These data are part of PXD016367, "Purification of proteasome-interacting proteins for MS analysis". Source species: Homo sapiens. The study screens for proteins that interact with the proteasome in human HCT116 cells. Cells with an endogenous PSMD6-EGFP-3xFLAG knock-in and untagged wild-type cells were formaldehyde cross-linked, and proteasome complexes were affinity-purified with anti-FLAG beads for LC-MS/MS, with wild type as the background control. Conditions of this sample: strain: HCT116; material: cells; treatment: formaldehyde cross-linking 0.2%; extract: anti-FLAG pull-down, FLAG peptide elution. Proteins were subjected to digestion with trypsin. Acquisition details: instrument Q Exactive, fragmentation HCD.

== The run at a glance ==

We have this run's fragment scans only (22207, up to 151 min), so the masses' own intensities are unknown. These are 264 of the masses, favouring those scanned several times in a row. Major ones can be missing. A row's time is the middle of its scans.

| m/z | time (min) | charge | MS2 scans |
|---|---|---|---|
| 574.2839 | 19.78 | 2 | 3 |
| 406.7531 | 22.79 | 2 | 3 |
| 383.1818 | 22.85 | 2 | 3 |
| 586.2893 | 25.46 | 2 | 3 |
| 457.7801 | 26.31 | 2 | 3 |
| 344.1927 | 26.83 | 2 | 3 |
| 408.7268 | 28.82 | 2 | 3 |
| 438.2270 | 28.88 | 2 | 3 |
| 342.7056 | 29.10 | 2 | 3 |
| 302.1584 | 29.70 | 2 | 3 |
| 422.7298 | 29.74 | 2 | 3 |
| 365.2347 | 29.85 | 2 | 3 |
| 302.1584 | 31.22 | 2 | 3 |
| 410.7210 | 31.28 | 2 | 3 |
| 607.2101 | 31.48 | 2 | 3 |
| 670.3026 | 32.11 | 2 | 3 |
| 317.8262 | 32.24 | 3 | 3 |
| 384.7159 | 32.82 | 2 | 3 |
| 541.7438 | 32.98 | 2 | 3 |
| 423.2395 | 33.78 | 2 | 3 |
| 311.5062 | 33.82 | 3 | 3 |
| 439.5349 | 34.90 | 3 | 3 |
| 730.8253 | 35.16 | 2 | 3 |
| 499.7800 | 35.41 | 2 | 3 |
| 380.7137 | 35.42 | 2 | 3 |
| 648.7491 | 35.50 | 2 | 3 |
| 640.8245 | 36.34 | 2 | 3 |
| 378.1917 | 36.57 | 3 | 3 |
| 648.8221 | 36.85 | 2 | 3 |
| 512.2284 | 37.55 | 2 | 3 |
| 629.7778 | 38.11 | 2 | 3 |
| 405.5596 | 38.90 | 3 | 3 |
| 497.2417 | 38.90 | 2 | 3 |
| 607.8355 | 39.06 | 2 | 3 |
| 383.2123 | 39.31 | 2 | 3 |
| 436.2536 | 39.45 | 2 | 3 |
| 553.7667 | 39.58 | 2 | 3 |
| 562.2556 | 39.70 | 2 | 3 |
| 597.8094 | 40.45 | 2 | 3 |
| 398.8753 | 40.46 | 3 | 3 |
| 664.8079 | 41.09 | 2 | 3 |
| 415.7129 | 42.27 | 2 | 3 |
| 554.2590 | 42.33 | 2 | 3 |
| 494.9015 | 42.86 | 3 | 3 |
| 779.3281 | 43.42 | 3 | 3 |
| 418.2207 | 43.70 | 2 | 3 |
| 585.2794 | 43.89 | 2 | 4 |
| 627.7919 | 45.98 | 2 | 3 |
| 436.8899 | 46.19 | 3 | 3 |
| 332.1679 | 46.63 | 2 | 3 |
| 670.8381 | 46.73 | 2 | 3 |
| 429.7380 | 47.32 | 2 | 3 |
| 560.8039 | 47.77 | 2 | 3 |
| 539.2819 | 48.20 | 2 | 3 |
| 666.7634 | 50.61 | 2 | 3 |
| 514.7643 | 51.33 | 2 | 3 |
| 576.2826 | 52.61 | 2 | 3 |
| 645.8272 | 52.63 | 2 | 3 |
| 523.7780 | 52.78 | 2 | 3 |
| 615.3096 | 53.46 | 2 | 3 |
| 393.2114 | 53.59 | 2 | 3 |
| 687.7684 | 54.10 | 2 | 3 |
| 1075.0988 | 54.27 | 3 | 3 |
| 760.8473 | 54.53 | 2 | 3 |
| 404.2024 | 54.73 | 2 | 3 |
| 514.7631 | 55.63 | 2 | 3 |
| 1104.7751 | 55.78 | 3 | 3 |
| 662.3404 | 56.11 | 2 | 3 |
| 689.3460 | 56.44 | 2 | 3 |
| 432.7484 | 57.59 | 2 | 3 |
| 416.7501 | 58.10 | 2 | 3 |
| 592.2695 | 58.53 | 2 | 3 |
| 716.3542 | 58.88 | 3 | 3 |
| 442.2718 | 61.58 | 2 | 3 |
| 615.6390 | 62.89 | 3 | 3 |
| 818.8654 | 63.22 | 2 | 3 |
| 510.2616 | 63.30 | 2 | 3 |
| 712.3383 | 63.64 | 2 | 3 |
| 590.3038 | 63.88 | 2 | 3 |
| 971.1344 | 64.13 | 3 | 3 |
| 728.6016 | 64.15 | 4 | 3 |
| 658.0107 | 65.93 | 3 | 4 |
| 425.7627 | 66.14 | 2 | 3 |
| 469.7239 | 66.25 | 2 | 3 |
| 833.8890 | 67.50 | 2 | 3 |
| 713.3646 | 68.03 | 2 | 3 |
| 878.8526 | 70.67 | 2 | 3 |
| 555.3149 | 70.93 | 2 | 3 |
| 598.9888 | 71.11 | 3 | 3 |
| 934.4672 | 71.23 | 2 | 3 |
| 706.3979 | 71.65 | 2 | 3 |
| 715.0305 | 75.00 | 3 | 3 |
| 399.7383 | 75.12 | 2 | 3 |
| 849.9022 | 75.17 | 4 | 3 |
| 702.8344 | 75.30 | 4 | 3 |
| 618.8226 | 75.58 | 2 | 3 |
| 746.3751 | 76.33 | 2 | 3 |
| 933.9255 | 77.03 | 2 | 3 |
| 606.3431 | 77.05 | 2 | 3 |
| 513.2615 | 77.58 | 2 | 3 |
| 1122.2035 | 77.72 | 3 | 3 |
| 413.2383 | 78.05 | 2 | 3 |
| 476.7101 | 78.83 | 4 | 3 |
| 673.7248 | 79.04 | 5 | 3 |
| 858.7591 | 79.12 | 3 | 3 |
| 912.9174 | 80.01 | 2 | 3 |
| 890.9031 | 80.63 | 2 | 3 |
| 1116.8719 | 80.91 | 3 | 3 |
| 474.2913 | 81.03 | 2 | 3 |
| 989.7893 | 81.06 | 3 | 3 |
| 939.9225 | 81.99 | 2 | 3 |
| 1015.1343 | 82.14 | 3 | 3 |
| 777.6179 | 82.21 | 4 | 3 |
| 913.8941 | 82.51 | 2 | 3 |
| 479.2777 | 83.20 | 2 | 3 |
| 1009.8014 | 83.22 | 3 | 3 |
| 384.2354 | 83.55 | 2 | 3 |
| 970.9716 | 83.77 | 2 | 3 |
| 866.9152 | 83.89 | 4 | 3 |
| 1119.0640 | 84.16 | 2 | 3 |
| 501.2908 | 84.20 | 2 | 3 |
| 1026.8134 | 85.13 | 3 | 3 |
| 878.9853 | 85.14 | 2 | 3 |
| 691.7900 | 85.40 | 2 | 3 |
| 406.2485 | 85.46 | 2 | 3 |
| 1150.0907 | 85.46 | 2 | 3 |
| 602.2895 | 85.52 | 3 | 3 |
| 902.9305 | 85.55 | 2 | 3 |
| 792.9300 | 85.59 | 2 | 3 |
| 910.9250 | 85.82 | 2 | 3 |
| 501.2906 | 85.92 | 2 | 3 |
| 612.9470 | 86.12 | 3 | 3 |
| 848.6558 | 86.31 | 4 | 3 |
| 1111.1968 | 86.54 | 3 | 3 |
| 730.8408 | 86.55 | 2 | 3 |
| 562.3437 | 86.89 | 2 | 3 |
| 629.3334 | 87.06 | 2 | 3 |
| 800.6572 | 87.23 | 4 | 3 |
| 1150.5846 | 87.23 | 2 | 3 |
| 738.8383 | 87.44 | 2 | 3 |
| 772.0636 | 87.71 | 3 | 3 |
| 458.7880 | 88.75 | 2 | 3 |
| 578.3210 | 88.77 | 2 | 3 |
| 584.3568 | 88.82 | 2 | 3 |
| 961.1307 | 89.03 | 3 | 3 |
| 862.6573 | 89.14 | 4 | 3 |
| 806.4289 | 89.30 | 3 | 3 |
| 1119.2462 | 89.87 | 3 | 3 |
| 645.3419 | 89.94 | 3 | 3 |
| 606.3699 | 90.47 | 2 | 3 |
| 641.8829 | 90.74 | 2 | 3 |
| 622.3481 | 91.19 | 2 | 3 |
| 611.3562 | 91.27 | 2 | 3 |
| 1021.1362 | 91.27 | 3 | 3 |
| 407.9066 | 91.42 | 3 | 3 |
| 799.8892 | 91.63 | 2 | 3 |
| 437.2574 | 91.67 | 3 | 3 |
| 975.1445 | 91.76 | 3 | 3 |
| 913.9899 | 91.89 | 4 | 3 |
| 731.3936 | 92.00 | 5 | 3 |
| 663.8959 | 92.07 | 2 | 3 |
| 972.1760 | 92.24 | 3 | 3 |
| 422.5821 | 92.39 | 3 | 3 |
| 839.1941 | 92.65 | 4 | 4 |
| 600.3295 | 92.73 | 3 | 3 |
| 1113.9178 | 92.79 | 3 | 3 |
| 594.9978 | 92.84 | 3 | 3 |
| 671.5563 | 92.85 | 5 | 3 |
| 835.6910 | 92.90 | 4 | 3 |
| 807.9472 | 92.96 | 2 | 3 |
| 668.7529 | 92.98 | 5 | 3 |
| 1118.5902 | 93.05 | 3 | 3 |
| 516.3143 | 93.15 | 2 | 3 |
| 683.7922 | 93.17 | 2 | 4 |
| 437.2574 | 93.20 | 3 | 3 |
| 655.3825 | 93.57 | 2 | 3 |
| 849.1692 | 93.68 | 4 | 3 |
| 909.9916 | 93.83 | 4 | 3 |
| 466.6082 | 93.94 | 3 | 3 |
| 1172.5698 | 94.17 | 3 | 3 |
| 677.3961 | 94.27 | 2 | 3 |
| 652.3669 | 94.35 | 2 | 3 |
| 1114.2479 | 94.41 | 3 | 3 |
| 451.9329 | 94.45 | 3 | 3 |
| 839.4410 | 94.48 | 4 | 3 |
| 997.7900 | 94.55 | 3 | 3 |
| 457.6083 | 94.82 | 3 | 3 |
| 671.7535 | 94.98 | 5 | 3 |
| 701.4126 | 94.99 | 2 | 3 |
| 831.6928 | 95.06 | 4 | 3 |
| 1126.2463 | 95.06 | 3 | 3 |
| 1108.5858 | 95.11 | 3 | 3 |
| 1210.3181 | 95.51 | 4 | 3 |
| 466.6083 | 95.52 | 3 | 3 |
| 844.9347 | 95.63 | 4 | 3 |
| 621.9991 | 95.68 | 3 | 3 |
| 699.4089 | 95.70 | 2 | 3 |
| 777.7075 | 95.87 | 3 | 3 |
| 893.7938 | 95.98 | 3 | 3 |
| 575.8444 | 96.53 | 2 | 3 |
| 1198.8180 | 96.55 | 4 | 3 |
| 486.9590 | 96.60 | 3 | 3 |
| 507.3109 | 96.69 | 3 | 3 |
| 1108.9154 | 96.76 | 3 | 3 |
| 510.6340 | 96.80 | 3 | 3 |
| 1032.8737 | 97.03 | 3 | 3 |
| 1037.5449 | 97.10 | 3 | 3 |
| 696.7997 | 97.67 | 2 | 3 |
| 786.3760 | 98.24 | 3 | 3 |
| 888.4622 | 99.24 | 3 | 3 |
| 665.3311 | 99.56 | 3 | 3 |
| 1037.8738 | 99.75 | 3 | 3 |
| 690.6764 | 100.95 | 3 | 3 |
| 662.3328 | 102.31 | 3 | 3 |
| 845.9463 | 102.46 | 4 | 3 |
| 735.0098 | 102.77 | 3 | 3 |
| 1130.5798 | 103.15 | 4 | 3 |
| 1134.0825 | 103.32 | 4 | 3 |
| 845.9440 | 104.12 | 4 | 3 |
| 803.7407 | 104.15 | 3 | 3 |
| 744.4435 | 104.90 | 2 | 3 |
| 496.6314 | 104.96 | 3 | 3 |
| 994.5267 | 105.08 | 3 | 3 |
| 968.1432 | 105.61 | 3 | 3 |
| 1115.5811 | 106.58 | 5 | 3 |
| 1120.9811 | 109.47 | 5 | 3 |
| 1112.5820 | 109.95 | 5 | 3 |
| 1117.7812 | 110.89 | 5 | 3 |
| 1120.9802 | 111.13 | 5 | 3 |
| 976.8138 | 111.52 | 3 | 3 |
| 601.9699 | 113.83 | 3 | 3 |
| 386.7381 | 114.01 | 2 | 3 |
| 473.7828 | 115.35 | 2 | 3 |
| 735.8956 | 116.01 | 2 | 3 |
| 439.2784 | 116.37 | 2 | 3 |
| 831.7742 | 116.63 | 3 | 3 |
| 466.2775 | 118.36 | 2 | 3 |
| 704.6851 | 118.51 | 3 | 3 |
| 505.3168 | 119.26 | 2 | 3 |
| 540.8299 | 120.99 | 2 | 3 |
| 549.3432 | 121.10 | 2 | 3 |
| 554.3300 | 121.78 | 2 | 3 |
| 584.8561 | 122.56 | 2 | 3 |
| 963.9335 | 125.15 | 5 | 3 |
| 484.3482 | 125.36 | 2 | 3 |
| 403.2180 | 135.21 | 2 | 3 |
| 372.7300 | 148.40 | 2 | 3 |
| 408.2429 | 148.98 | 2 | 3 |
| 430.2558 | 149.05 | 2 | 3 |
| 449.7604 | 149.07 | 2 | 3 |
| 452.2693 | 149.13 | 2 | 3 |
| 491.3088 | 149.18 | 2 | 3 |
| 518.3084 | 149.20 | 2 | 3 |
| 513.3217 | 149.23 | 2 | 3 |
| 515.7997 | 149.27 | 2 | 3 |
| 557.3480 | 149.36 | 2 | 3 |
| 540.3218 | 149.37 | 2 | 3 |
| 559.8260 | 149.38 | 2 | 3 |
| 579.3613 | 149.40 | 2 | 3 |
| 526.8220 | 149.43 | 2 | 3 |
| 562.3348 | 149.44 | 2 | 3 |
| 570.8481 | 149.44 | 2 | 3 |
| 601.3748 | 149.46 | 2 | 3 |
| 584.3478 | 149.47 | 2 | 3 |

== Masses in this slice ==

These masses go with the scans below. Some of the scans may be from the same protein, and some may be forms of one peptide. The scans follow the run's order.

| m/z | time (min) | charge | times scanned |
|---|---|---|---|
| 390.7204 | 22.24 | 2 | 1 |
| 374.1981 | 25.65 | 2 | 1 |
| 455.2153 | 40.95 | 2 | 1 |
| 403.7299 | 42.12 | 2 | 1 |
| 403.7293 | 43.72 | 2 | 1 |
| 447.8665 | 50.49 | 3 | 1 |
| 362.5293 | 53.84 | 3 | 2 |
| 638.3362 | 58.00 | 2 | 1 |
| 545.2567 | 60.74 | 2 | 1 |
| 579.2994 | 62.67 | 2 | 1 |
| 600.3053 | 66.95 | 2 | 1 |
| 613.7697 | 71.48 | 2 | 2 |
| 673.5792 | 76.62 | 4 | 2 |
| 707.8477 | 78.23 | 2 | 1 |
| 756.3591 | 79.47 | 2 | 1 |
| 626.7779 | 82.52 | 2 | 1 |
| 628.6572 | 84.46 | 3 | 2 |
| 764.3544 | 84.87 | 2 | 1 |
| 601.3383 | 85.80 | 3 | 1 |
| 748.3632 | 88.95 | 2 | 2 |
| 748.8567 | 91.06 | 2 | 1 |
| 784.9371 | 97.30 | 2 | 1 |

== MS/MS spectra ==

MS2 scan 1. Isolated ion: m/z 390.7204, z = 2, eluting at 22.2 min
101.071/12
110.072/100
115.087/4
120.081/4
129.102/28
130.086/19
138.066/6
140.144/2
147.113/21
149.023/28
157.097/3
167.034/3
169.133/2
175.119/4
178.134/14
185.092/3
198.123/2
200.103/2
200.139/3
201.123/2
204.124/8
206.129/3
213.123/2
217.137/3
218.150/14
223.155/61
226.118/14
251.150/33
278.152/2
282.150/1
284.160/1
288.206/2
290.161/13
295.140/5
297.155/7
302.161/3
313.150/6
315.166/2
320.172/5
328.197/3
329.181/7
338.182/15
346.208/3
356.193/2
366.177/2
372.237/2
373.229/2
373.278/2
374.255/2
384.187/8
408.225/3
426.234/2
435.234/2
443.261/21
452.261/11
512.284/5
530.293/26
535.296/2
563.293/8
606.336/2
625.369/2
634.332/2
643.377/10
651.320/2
Candidate: HISPQAK
How sure: 99%
Protein: Alpha-galactosidase A (GLA, P06280)
Identified fragments: 147.113 = y_1 | 218.150 = y_2 | 346.208 = y_3 | 443.261 = y_4 | 530.293 = y_5 | 643.377 = y_6 | 251.150 = b_2 | 338.182 = b_3 | 435.234 = b_4 | 563.293 = b_5 | 282.150 = b_5++ | 634.332 = b_6 | 129.102 = y_1-H2O | 130.086 = y_1-NH3 | 200.139 = y_2-H2O | 201.123 = y_2-NH3 | 328.197 = y_3-H2O | 329.181 = y_3-NH3 | 426.234 = y_4-NH3 | 512.284 = y_5-H2O | 625.369 = y_6-H2O | 320.172 = b_3-H2O | 223.155 = a_2 | 535.296 = a_5 | 606.336 = a_6 | 157.097 = internal SP-CO | 185.092 = internal SP | 198.123 = internal PQ-CO | 200.103 = internal QA | 226.118 = internal PQ | 295.140 = internal SPQ-H2O | 297.155 = internal PQA | 313.150 = internal SPQ | 384.187 = internal SPQA | 101.071 = immonium Q | 110.072 = immonium H

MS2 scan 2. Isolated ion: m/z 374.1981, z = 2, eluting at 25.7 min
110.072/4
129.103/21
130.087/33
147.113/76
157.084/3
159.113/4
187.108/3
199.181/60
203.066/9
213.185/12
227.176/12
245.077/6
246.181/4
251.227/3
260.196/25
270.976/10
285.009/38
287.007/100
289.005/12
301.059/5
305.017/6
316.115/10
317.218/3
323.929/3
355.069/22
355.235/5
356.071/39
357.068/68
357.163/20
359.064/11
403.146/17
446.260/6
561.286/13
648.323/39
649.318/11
Candidate: VSDEAVK
How sure: 99%
Protein: Protein phosphatase 1B (PPM1B, O75688)
Identified fragments: 147.113 = y_1 | 246.181 = y_2 | 317.218 = y_3 | 446.260 = y_4 | 561.286 = y_5 | 648.323 = y_6 | 187.108 = b_2 | 129.103 = y_1-H2O | 130.087 = y_1-NH3 | 159.113 = a_2 | 316.115 = internal DEA | 403.146 = internal SDEA

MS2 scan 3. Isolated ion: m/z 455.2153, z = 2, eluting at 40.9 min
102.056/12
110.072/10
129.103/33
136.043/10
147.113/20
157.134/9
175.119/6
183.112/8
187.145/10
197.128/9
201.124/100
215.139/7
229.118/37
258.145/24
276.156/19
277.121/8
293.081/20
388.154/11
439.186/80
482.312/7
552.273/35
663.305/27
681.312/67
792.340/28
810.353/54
Candidate: VEEIM[+31.9898]EK
How sure: 90%
Protein: Protein phosphatase 1B (PPM1B, O75688)
Identified fragments: 147.113 = y_1 | 276.156 = y_2 | 439.186 = y_3 | 552.273 = y_4 | 681.312 = y_5 | 810.353 = y_6 | 229.118 = b_2 | 129.103 = y_1-H2O | 258.145 = y_2-H2O | 663.305 = y_5-H2O | 792.340 = y_6-H2O | 201.124 = a_2 | 277.121 = internal IM[+31.9898] | 293.081 = internal M[+31.9898]E | 102.056 = immonium E

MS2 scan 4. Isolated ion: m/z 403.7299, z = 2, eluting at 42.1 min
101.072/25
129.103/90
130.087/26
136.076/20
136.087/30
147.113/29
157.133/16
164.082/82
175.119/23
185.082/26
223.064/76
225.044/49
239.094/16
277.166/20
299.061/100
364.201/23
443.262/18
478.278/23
Against scan 1, this peptide measures about 26.02 Da heavier. Recurring here: that scan's y_1 and y_4. Shifted by that mass: that scan's b_2 to 277.166, b_3 to 364.201.
Candidate: [+26.0157]-HISPQAK
How sure: 90%
Protein: Alpha-galactosidase A (GLA, P06280)
Identified fragments: 147.113 = y_1 | 443.262 = y_4 | 164.082 = b_1 | 277.166 = b_2 | 364.201 = b_3 | 129.103 = y_1-H2O | 130.087 = y_1-NH3 | 136.087 = a_1 | 101.072 = immonium Q

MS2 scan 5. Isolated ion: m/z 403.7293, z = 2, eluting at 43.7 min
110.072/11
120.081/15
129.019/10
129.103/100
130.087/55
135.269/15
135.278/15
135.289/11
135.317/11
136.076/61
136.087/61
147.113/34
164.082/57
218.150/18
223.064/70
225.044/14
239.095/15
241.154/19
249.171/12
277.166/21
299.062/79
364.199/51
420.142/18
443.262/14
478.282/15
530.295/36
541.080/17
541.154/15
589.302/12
The same precursor as scan 4, but 2 min later. The peaks in common include scan 4's b_1, b_2, b_3, y_1 and y_4.
Candidate: [+26.0157]-HISPQAK
How sure: 90%
Protein: Alpha-galactosidase A (GLA, P06280)
Identified fragments: 147.113 = y_1 | 218.150 = y_2 | 443.262 = y_4 | 530.295 = y_5 | 164.082 = b_1 | 277.166 = b_2 | 364.199 = b_3 | 129.103 = y_1-H2O | 130.087 = y_1-NH3 | 136.087 = a_1 | 249.171 = a_2 | 110.072 = immonium H

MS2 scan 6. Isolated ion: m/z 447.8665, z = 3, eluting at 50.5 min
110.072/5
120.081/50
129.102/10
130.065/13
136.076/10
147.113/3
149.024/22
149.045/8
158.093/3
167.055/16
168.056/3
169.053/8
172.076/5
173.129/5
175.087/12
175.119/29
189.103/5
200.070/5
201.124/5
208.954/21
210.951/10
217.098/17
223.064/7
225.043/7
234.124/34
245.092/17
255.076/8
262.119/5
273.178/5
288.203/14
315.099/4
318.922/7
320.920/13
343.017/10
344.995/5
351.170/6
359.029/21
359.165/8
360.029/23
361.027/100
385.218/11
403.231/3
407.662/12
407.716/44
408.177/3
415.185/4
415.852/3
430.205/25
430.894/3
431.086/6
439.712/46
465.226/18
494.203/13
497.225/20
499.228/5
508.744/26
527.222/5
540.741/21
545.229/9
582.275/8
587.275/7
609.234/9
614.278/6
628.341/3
Candidate: NFSDLRN[+0.9840]GM[+15.9949]DR
How sure: 99%
Protein: Protein phosphatase 1B (PPM1B, O75688)
Identified fragments: 175.119 = y_1 | 494.203 = y_4 | 609.234 = y_5 | 439.712 = y_7++ | 497.225 = y_8++ | 540.741 = y_9++ | 614.278 = y_10++ | 262.119 = b_2 | 158.093 = y_1-NH3 | 430.205 = y_4-CH4SO | 545.229 = y_5-CH4SO | 465.226 = y_8-CH4SO++ | 508.744 = y_9-CH4SO++ | 582.275 = y_10-CH4SO++ | 245.092 = b_2-NH3 | 234.124 = a_2 | 385.218 = internal DLR | 120.081 = immonium F

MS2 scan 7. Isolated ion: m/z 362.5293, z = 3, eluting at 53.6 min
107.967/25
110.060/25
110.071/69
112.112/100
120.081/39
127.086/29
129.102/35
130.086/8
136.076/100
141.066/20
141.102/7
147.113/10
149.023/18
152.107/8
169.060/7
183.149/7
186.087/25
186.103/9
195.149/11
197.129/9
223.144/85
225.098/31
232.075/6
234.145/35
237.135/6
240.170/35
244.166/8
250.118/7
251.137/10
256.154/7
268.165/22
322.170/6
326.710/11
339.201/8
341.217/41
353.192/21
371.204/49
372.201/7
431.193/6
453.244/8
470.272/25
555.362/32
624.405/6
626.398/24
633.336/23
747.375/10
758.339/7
Candidate: [+26.0157]-QLANYVHSK
How sure: 85%
Protein: Alpha-galactosidase A (GLA, P06280)
Identified fragments: 147.113 = y_1 | 234.145 = y_2 | 371.204 = y_3 | 186.103 = y_3++ | 470.272 = y_4 | 633.336 = y_5 | 747.375 = y_6 | 268.165 = b_2 | 339.201 = b_3 | 453.244 = b_4 | 129.102 = y_1-H2O | 130.086 = y_1-NH3 | 353.192 = y_3-H2O | 251.137 = b_2-NH3 | 127.086 = a_1 | 240.170 = a_2 | 186.087 = internal AN | 225.098 = internal HS | 237.135 = internal VH | 110.071 = immonium H | 136.076 = immonium Y

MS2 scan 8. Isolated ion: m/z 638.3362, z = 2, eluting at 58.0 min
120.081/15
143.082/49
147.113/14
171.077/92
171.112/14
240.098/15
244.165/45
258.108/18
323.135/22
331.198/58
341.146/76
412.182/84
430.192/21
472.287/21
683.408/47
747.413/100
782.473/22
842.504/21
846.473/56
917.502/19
Candidate: [+26.0157]-SGSTAVGVM[+15.9949]ISPK
How sure: 85%
Protein: Protein phosphatase 1B (PPM1B, O75688)
Identified fragments: 147.113 = y_1 | 244.165 = y_2 | 331.198 = y_3 | 747.413 = y_7 | 846.473 = y_8 | 917.502 = y_9 | 171.077 = b_2 | 258.108 = b_3 | 430.192 = b_5 | 683.408 = y_7-CH4SO | 782.473 = y_8-CH4SO | 240.098 = b_3-H2O | 341.146 = b_4-H2O | 412.182 = b_5-H2O | 143.082 = a_2 | 171.112 = internal AV

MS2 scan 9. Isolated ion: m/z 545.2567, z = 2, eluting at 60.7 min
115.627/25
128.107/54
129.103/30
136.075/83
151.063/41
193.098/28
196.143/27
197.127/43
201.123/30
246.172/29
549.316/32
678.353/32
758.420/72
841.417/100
Candidate: TM[+15.9949]YEVFQR
How sure: 75%
Protein: Long-chain-fatty-acid--CoA ligase 5 (ACSL5, Q9ULC5), if the peptide is right
Identified fragments: 549.316 = y_4 | 678.353 = y_5 | 841.417 = y_6 | 136.075 = immonium Y

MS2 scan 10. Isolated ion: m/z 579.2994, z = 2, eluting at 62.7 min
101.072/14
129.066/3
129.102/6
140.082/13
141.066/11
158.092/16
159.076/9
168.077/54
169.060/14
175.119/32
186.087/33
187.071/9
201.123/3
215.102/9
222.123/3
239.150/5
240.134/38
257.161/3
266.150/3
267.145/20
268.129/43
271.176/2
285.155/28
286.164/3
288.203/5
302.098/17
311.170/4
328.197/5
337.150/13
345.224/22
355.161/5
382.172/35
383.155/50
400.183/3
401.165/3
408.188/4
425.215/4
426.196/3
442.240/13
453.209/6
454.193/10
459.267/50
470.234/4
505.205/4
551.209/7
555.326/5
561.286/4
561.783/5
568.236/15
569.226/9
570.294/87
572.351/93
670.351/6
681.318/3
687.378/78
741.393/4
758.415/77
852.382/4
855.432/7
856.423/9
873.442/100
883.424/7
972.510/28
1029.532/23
Candidate: QGVDADINGLR
How sure: 99%
Protein: Keratin, type I cytoskeletal 9 (KRT9, P35527) (or a close relative), a common contaminant
Identified fragments: 175.119 = y_1 | 288.203 = y_2 | 345.224 = y_3 | 459.267 = y_4 | 572.351 = y_5 | 687.378 = y_6 | 758.415 = y_7 | 873.442 = y_8 | 972.510 = y_9 | 1029.532 = y_10 | 186.087 = b_2 | 285.155 = b_3 | 400.183 = b_4 | 271.176 = y_2-NH3 | 328.197 = y_3-NH3 | 442.240 = y_4-NH3 | 555.326 = y_5-NH3 | 670.351 = y_6-NH3 | 741.393 = y_7-NH3 | 855.432 = y_8-H2O | 856.423 = y_8-NH3 | 168.077 = b_2-H2O | 169.060 = b_2-NH3 | 267.145 = b_3-H2O | 268.129 = b_3-NH3 | 382.172 = b_4-H2O | 383.155 = b_4-NH3 | 453.209 = b_5-H2O | 454.193 = b_5-NH3 | 568.236 = b_6-H2O | 569.226 = b_6-NH3 | 681.318 = b_7-H2O | 852.382 = b_9-H2O | 101.072 = a_1 | 158.092 = a_2 | 257.161 = a_3 | 570.294 = parent-H2O++ | 159.076 = internal DA-CO | 187.071 = internal DA | 215.102 = internal VD | 302.098 = internal DAD | 401.165 = internal VDAD

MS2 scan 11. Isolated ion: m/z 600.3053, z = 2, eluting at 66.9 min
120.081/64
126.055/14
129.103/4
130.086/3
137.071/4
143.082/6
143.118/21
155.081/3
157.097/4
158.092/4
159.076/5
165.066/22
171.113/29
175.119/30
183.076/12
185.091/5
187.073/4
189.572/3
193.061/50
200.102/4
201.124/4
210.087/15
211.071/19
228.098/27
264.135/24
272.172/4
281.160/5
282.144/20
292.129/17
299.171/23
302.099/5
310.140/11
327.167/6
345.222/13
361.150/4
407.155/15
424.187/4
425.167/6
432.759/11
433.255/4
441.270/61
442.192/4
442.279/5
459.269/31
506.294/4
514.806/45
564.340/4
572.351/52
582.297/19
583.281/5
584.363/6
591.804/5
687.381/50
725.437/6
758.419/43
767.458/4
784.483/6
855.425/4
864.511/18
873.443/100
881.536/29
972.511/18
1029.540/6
Candidate: [+42.0106]-QGVDADINGLR
How sure: 45%
Protein: Keratin, type I cytoskeletal 9 (KRT9, P35527) (or a close relative), a common contaminant, if the peptide is right
Identified fragments: 175.119 = y_1 | 345.222 = y_3 | 459.269 = y_4 | 572.351 = y_5 | 687.381 = y_6 | 758.419 = y_7 | 873.443 = y_8 | 972.511 = y_9 | 1029.540 = y_10 | 228.098 = b_2 | 327.167 = b_3 | 442.192 = b_4 | 158.092 = y_1-NH3 | 855.425 = y_8-H2O | 210.087 = b_2-H2O | 211.071 = b_2-NH3 | 310.140 = b_3-NH3 | 424.187 = b_4-H2O | 425.167 = b_4-NH3 | 143.082 = a_1 | 200.102 = a_2 | 299.171 = a_3 | 129.103 = internal GV-CO | 143.118 = internal GL-CO | 157.097 = internal GV | 159.076 = internal DA-CO | 171.113 = internal GL | 187.073 = internal DA | 302.099 = internal DAD

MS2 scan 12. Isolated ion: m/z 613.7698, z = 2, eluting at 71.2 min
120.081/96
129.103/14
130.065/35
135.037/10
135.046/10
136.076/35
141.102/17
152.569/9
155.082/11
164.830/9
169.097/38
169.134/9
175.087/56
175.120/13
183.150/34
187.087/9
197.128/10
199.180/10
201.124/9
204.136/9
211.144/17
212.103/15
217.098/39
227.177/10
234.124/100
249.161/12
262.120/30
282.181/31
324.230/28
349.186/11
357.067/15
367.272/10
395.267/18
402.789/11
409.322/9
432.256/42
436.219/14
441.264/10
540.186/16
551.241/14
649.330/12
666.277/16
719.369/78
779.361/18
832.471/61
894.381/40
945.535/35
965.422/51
Candidate: NFADIDDSW[+15.9949]K
How sure: 75%
Protein: Alpha-galactosidase A (GLA, P06280), if the peptide is right
Identified fragments: 349.186 = y_2 | 436.219 = y_3 | 551.241 = y_4 | 666.277 = y_5 | 779.361 = y_6 | 894.381 = y_7 | 965.422 = y_8 | 262.120 = b_2 | 129.103 = y_1-H2O | 234.124 = a_2 | 120.081 = immonium F

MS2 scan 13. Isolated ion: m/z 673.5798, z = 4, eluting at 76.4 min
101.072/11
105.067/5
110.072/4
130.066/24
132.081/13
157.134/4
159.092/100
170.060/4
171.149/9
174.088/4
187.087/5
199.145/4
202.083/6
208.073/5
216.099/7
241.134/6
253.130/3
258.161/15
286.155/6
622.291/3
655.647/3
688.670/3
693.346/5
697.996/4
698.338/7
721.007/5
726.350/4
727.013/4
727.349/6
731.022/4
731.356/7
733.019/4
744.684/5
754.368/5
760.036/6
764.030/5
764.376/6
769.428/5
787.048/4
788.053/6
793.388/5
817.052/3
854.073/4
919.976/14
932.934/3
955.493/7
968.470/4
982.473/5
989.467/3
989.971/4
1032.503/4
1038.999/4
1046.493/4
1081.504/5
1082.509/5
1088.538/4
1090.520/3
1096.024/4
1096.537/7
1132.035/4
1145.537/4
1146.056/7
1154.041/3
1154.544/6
Candidate: no reliable match

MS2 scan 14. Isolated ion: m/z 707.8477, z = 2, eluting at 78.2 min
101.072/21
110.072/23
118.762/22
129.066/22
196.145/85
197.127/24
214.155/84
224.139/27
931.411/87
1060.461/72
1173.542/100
Candidate: QLLEEM[+31.9898]LTSYR
How sure: 40%
Protein: Protein phosphatase 1B (PPM1B, O75688), if the peptide is right
Identified fragments: 931.411 = y_7 | 1060.461 = y_8 | 1173.542 = y_9 | 224.139 = b_2-H2O | 101.072 = a_1 | 214.155 = a_2

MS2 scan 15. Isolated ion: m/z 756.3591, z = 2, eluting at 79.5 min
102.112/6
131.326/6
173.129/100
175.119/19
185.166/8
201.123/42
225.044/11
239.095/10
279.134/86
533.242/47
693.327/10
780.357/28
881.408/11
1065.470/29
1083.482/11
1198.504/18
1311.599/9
Candidate: SILDW[+15.9949]TSFNQER
How sure: 90%
Protein: Alpha-galactosidase A (GLA, P06280)
Identified fragments: 175.119 = y_1 | 693.327 = y_5 | 780.357 = y_6 | 881.408 = y_7 | 1083.482 = y_8 | 1198.504 = y_9 | 1311.599 = y_10 | 201.123 = b_2 | 1065.470 = y_8-H2O | 533.242 = y_8-H2O++ | 173.129 = a_2

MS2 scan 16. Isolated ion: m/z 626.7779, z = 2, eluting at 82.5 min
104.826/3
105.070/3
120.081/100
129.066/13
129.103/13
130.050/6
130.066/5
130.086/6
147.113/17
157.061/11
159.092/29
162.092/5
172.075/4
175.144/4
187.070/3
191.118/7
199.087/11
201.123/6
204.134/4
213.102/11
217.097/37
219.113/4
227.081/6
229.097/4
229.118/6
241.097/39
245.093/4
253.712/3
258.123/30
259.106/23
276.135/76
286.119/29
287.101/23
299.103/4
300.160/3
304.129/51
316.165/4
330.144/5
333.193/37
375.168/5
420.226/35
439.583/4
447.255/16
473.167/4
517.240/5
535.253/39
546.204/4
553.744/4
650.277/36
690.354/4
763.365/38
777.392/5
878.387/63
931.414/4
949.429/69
Candidate: [+42.0106]-NFADIDDSWK
How sure: 65%
Protein: Alpha-galactosidase A (GLA, P06280), if the peptide is right
Identified fragments: 147.113 = y_1 | 333.193 = y_2 | 420.226 = y_3 | 535.253 = y_4 | 650.277 = y_5 | 763.365 = y_6 | 878.387 = y_7 | 949.429 = y_8 | 157.061 = b_1 | 304.129 = b_2 | 375.168 = b_3 | 129.103 = y_1-H2O | 130.086 = y_1-NH3 | 316.165 = y_2-NH3 | 517.240 = y_4-H2O | 931.414 = y_8-H2O | 286.119 = b_2-H2O | 287.101 = b_2-NH3 | 473.167 = b_4-NH3 | 129.066 = a_1 | 276.135 = a_2 | 187.070 = internal AD | 191.118 = internal FA-CO | 201.123 = internal DI-CO | 219.113 = internal FA | 229.118 = internal DI | 120.081 = immonium F | 159.092 = immonium W

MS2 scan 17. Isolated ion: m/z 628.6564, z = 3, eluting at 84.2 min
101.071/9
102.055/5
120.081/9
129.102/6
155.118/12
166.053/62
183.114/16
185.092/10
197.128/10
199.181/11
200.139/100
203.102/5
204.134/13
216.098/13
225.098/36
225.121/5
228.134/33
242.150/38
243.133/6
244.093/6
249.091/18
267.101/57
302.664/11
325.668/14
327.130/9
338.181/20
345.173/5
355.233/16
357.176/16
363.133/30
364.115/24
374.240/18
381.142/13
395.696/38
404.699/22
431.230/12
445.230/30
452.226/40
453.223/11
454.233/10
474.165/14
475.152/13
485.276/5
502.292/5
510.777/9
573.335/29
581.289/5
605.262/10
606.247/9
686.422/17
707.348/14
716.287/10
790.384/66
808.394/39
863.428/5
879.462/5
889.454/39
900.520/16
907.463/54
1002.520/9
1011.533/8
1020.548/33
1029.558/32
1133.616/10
Candidate: SHINPTGTVLLQLENTM[+15.9949]
How sure: 99%
Protein: Alpha-galactosidase A (GLA, P06280)
Identified fragments: 166.053 = y_1 | 267.101 = y_2 | 381.142 = y_3 | 225.098 = b_2 | 338.181 = b_3 | 452.226 = b_4 | 325.668 = b_6++ | 707.348 = b_7 | 808.394 = b_8 | 404.699 = b_8++ | 907.463 = b_9 | 454.233 = b_9++ | 1020.548 = b_10 | 510.777 = b_10++ | 1133.616 = b_11 | 203.102 = y_2-CH4SO | 249.091 = y_2-H2O | 363.133 = y_3-H2O | 364.115 = y_3-NH3 | 605.262 = y_5-H2O | 606.247 = y_5-NH3 | 345.173 = b_7-H2O++ | 790.384 = b_8-H2O | 395.696 = b_8-H2O++ | 889.454 = b_9-H2O | 445.230 = b_9-H2O++ | 879.462 = a_9 | 200.139 = internal IN-CO | 216.098 = internal NT | 225.121 = internal LE-H2O | 228.134 = internal IN | 242.150 = internal LQ | 243.133 = internal LE | 244.093 = internal EN | 355.233 = internal LLQ | 357.176 = internal LEN | 101.071 = immonium Q | 102.055 = immonium E

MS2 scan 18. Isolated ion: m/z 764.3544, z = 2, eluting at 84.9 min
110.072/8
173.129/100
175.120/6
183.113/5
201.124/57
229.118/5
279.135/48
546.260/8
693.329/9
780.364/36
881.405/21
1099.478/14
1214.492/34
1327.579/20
Relative to scan 15, the neutral mass is about 15.99 Da heavier. Recurring here: scan 15's b_2, y_1, y_5, y_6 and y_7. Moved by the same mass: that scan's y_8 to 1099.478, y_9 to 1214.492, y_10 to 1327.579.
Candidate: SILDW[+31.9898]TSFNQER
How sure: 90%
Protein: Alpha-galactosidase A (GLA, P06280)
Identified fragments: 175.120 = y_1 | 546.260 = y_4 | 693.329 = y_5 | 780.364 = y_6 | 881.405 = y_7 | 1099.478 = y_8 | 1214.492 = y_9 | 1327.579 = y_10 | 201.124 = b_2 | 183.113 = b_2-H2O | 173.129 = a_2 | 229.118 = internal LD

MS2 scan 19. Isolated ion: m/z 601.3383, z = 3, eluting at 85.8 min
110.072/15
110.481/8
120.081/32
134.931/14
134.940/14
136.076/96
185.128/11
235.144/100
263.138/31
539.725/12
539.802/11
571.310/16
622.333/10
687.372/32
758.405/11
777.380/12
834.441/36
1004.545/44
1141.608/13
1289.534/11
Candidate: VYAILTHGIFSGPAISR
How sure: 90%
Protein: Ribose-phosphate pyrophosphokinase 1 (PRPS1, P60891) (or a close relative)
Identified fragments: 687.372 = y_7 | 834.441 = y_8 | 1004.545 = y_10 | 1141.608 = y_11 | 571.310 = y_11++ | 263.138 = b_2 | 235.144 = a_2 | 185.128 = internal AI | 110.072 = immonium H | 120.081 = immonium F | 136.076 = immonium Y

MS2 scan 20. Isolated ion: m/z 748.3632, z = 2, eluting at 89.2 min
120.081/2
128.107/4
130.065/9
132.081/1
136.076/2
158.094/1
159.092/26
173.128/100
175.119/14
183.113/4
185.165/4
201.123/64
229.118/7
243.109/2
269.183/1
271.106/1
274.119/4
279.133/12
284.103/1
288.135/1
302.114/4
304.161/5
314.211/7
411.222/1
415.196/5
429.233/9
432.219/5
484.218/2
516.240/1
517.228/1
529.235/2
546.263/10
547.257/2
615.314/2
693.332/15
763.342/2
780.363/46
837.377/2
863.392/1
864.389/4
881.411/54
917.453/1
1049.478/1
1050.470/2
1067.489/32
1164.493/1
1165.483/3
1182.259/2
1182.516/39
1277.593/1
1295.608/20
Against scan 15, the neutral mass is about 15.99 Da lighter. Shared peaks include scan 15's b_2, y_1, y_5, y_6 and y_7. Moved by the same mass: that scan's y_8 to 1067.489, y_9 to 1182.516, y_10 to 1295.608.
Candidate: SILDWTSFNQER
How sure: 99%
Protein: Alpha-galactosidase A (GLA, P06280)
Identified fragments: 175.119 = y_1 | 304.161 = y_2 | 432.219 = y_3 | 546.263 = y_4 | 693.332 = y_5 | 780.363 = y_6 | 881.411 = y_7 | 1067.489 = y_8 | 1182.516 = y_9 | 1295.608 = y_10 | 201.123 = b_2 | 314.211 = b_3 | 429.233 = b_4 | 615.314 = b_5 | 158.094 = y_1-NH3 | 415.196 = y_3-NH3 | 529.235 = y_4-NH3 | 763.342 = y_6-NH3 | 864.389 = y_7-NH3 | 1049.478 = y_8-H2O | 1050.470 = y_8-NH3 | 1165.483 = y_9-NH3 | 1277.593 = y_10-H2O | 183.113 = b_2-H2O | 411.222 = b_4-H2O | 173.128 = a_2 | 229.118 = internal LD | 243.109 = internal NQ | 274.119 = internal DW-CO | 288.135 = internal WT | 302.114 = internal DW | 120.081 = immonium F | 159.092 = immonium W

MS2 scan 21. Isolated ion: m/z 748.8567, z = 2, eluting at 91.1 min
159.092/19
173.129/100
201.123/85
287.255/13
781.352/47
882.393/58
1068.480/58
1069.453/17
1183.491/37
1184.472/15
Relative to scan 20, this peptide measures about 0.99 Da heavier. Shared peaks include that scan's b_2. Moved by the same mass: that scan's y_6 to 781.352, y_7 to 882.393, y_8 to 1068.480, y_9 to 1183.491.
Candidate: SILDWTSFN[+0.9840]QER
How sure: 60%
Close rivals: SILDWTSFNQ[+0.9840]ER (25%)
Too few site-determining ions to place the modification firmly.
Protein: Alpha-galactosidase A (GLA, P06280)
Identified fragments (best match): 781.352 = y_6 | 882.393 = y_7 | 1068.480 = y_8 | 1183.491 = y_9 | 201.123 = b_2 | 173.129 = a_2 | 159.092 = immonium W

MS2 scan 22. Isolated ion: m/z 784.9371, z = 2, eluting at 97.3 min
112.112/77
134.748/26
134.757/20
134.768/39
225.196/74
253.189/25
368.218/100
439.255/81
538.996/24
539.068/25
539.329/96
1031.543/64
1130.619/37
Candidate: [+26.0157]-LLDAVDTYIPVPAR
How sure: 40%
Protein: Elongation factor Tu, mitochondrial (TUFM, P49411), if the peptide is right
Identified fragments: 539.329 = y_5 | 1031.543 = y_9 | 1130.619 = y_10 | 253.189 = b_2 | 368.218 = b_3 | 439.255 = b_4 | 112.112 = a_1 | 225.196 = a_2

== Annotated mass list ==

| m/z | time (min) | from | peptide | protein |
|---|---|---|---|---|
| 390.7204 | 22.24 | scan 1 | HISPQAK | GLA |
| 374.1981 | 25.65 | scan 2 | VSDEAVK | PPM1B |
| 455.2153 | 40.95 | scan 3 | VEEIM[+31.9898]EK | PPM1B |
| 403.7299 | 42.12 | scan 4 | [+26.0157]-HISPQAK | GLA |
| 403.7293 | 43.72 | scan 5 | [+26.0157]-HISPQAK | GLA |
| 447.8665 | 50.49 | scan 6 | NFSDLRN[+0.9840]GM[+15.9949]DR | PPM1B |
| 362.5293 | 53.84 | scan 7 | [+26.0157]-QLANYVHSK | GLA |
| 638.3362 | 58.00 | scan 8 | [+26.0157]-SGSTAVGVM[+15.9949]ISPK | PPM1B |
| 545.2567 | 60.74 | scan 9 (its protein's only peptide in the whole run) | TM[+15.9949]YEVFQR (uncertain) | ACSL5, if the peptide is right (rests on one peptide) |
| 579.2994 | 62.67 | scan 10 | QGVDADINGLR | KRT9 (or a close relative), a contaminant |
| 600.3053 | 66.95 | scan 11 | [+42.0106]-QGVDADINGLR (only a guess) | KRT9 (or a close relative), a contaminant, if the peptide is right |
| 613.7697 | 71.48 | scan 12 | NFADIDDSW[+15.9949]K (uncertain) | GLA, if the peptide is right |
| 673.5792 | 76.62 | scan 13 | no label | - |
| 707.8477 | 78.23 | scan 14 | QLLEEM[+31.9898]LTSYR (only a guess) | PPM1B, if the peptide is right |
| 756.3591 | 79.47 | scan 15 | SILDW[+15.9949]TSFNQER | GLA |
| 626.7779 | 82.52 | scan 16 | [+42.0106]-NFADIDDSWK (uncertain) | GLA, if the peptide is right |
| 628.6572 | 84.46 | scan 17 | SHINPTGTVLLQLENTM[+15.9949] | GLA |
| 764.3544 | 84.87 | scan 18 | SILDW[+31.9898]TSFNQER | GLA |
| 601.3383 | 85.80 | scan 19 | VYAILTHGIFSGPAISR | PRPS1 (or a close relative) |
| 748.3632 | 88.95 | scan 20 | SILDWTSFNQER | GLA |
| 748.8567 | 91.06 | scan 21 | SILDWTSFN[+0.9840]QER (site uncertain) | GLA |
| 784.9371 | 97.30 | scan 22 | [+26.0157]-LLDAVDTYIPVPAR (only a guess) | TUFM, if the peptide is right |

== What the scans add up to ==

- Scans 1, 4, 5, 7, 15, 17, 18, 20 and 21: 4 peptides of Alpha-galactosidase A (GLA, P06280). These scans cover residues 119-127, 241-252, 302-308 and 405-421 of its 429 residues. Scans 12 and 16 may belong here too.
- Scans 2, 3, 6 and 8: 4 peptides of Protein phosphatase 1B (PPM1B, O75688). These scans cover residues 119-142, 301-307 and 320-326 of its 479 residues. Scan 14 may belong here too.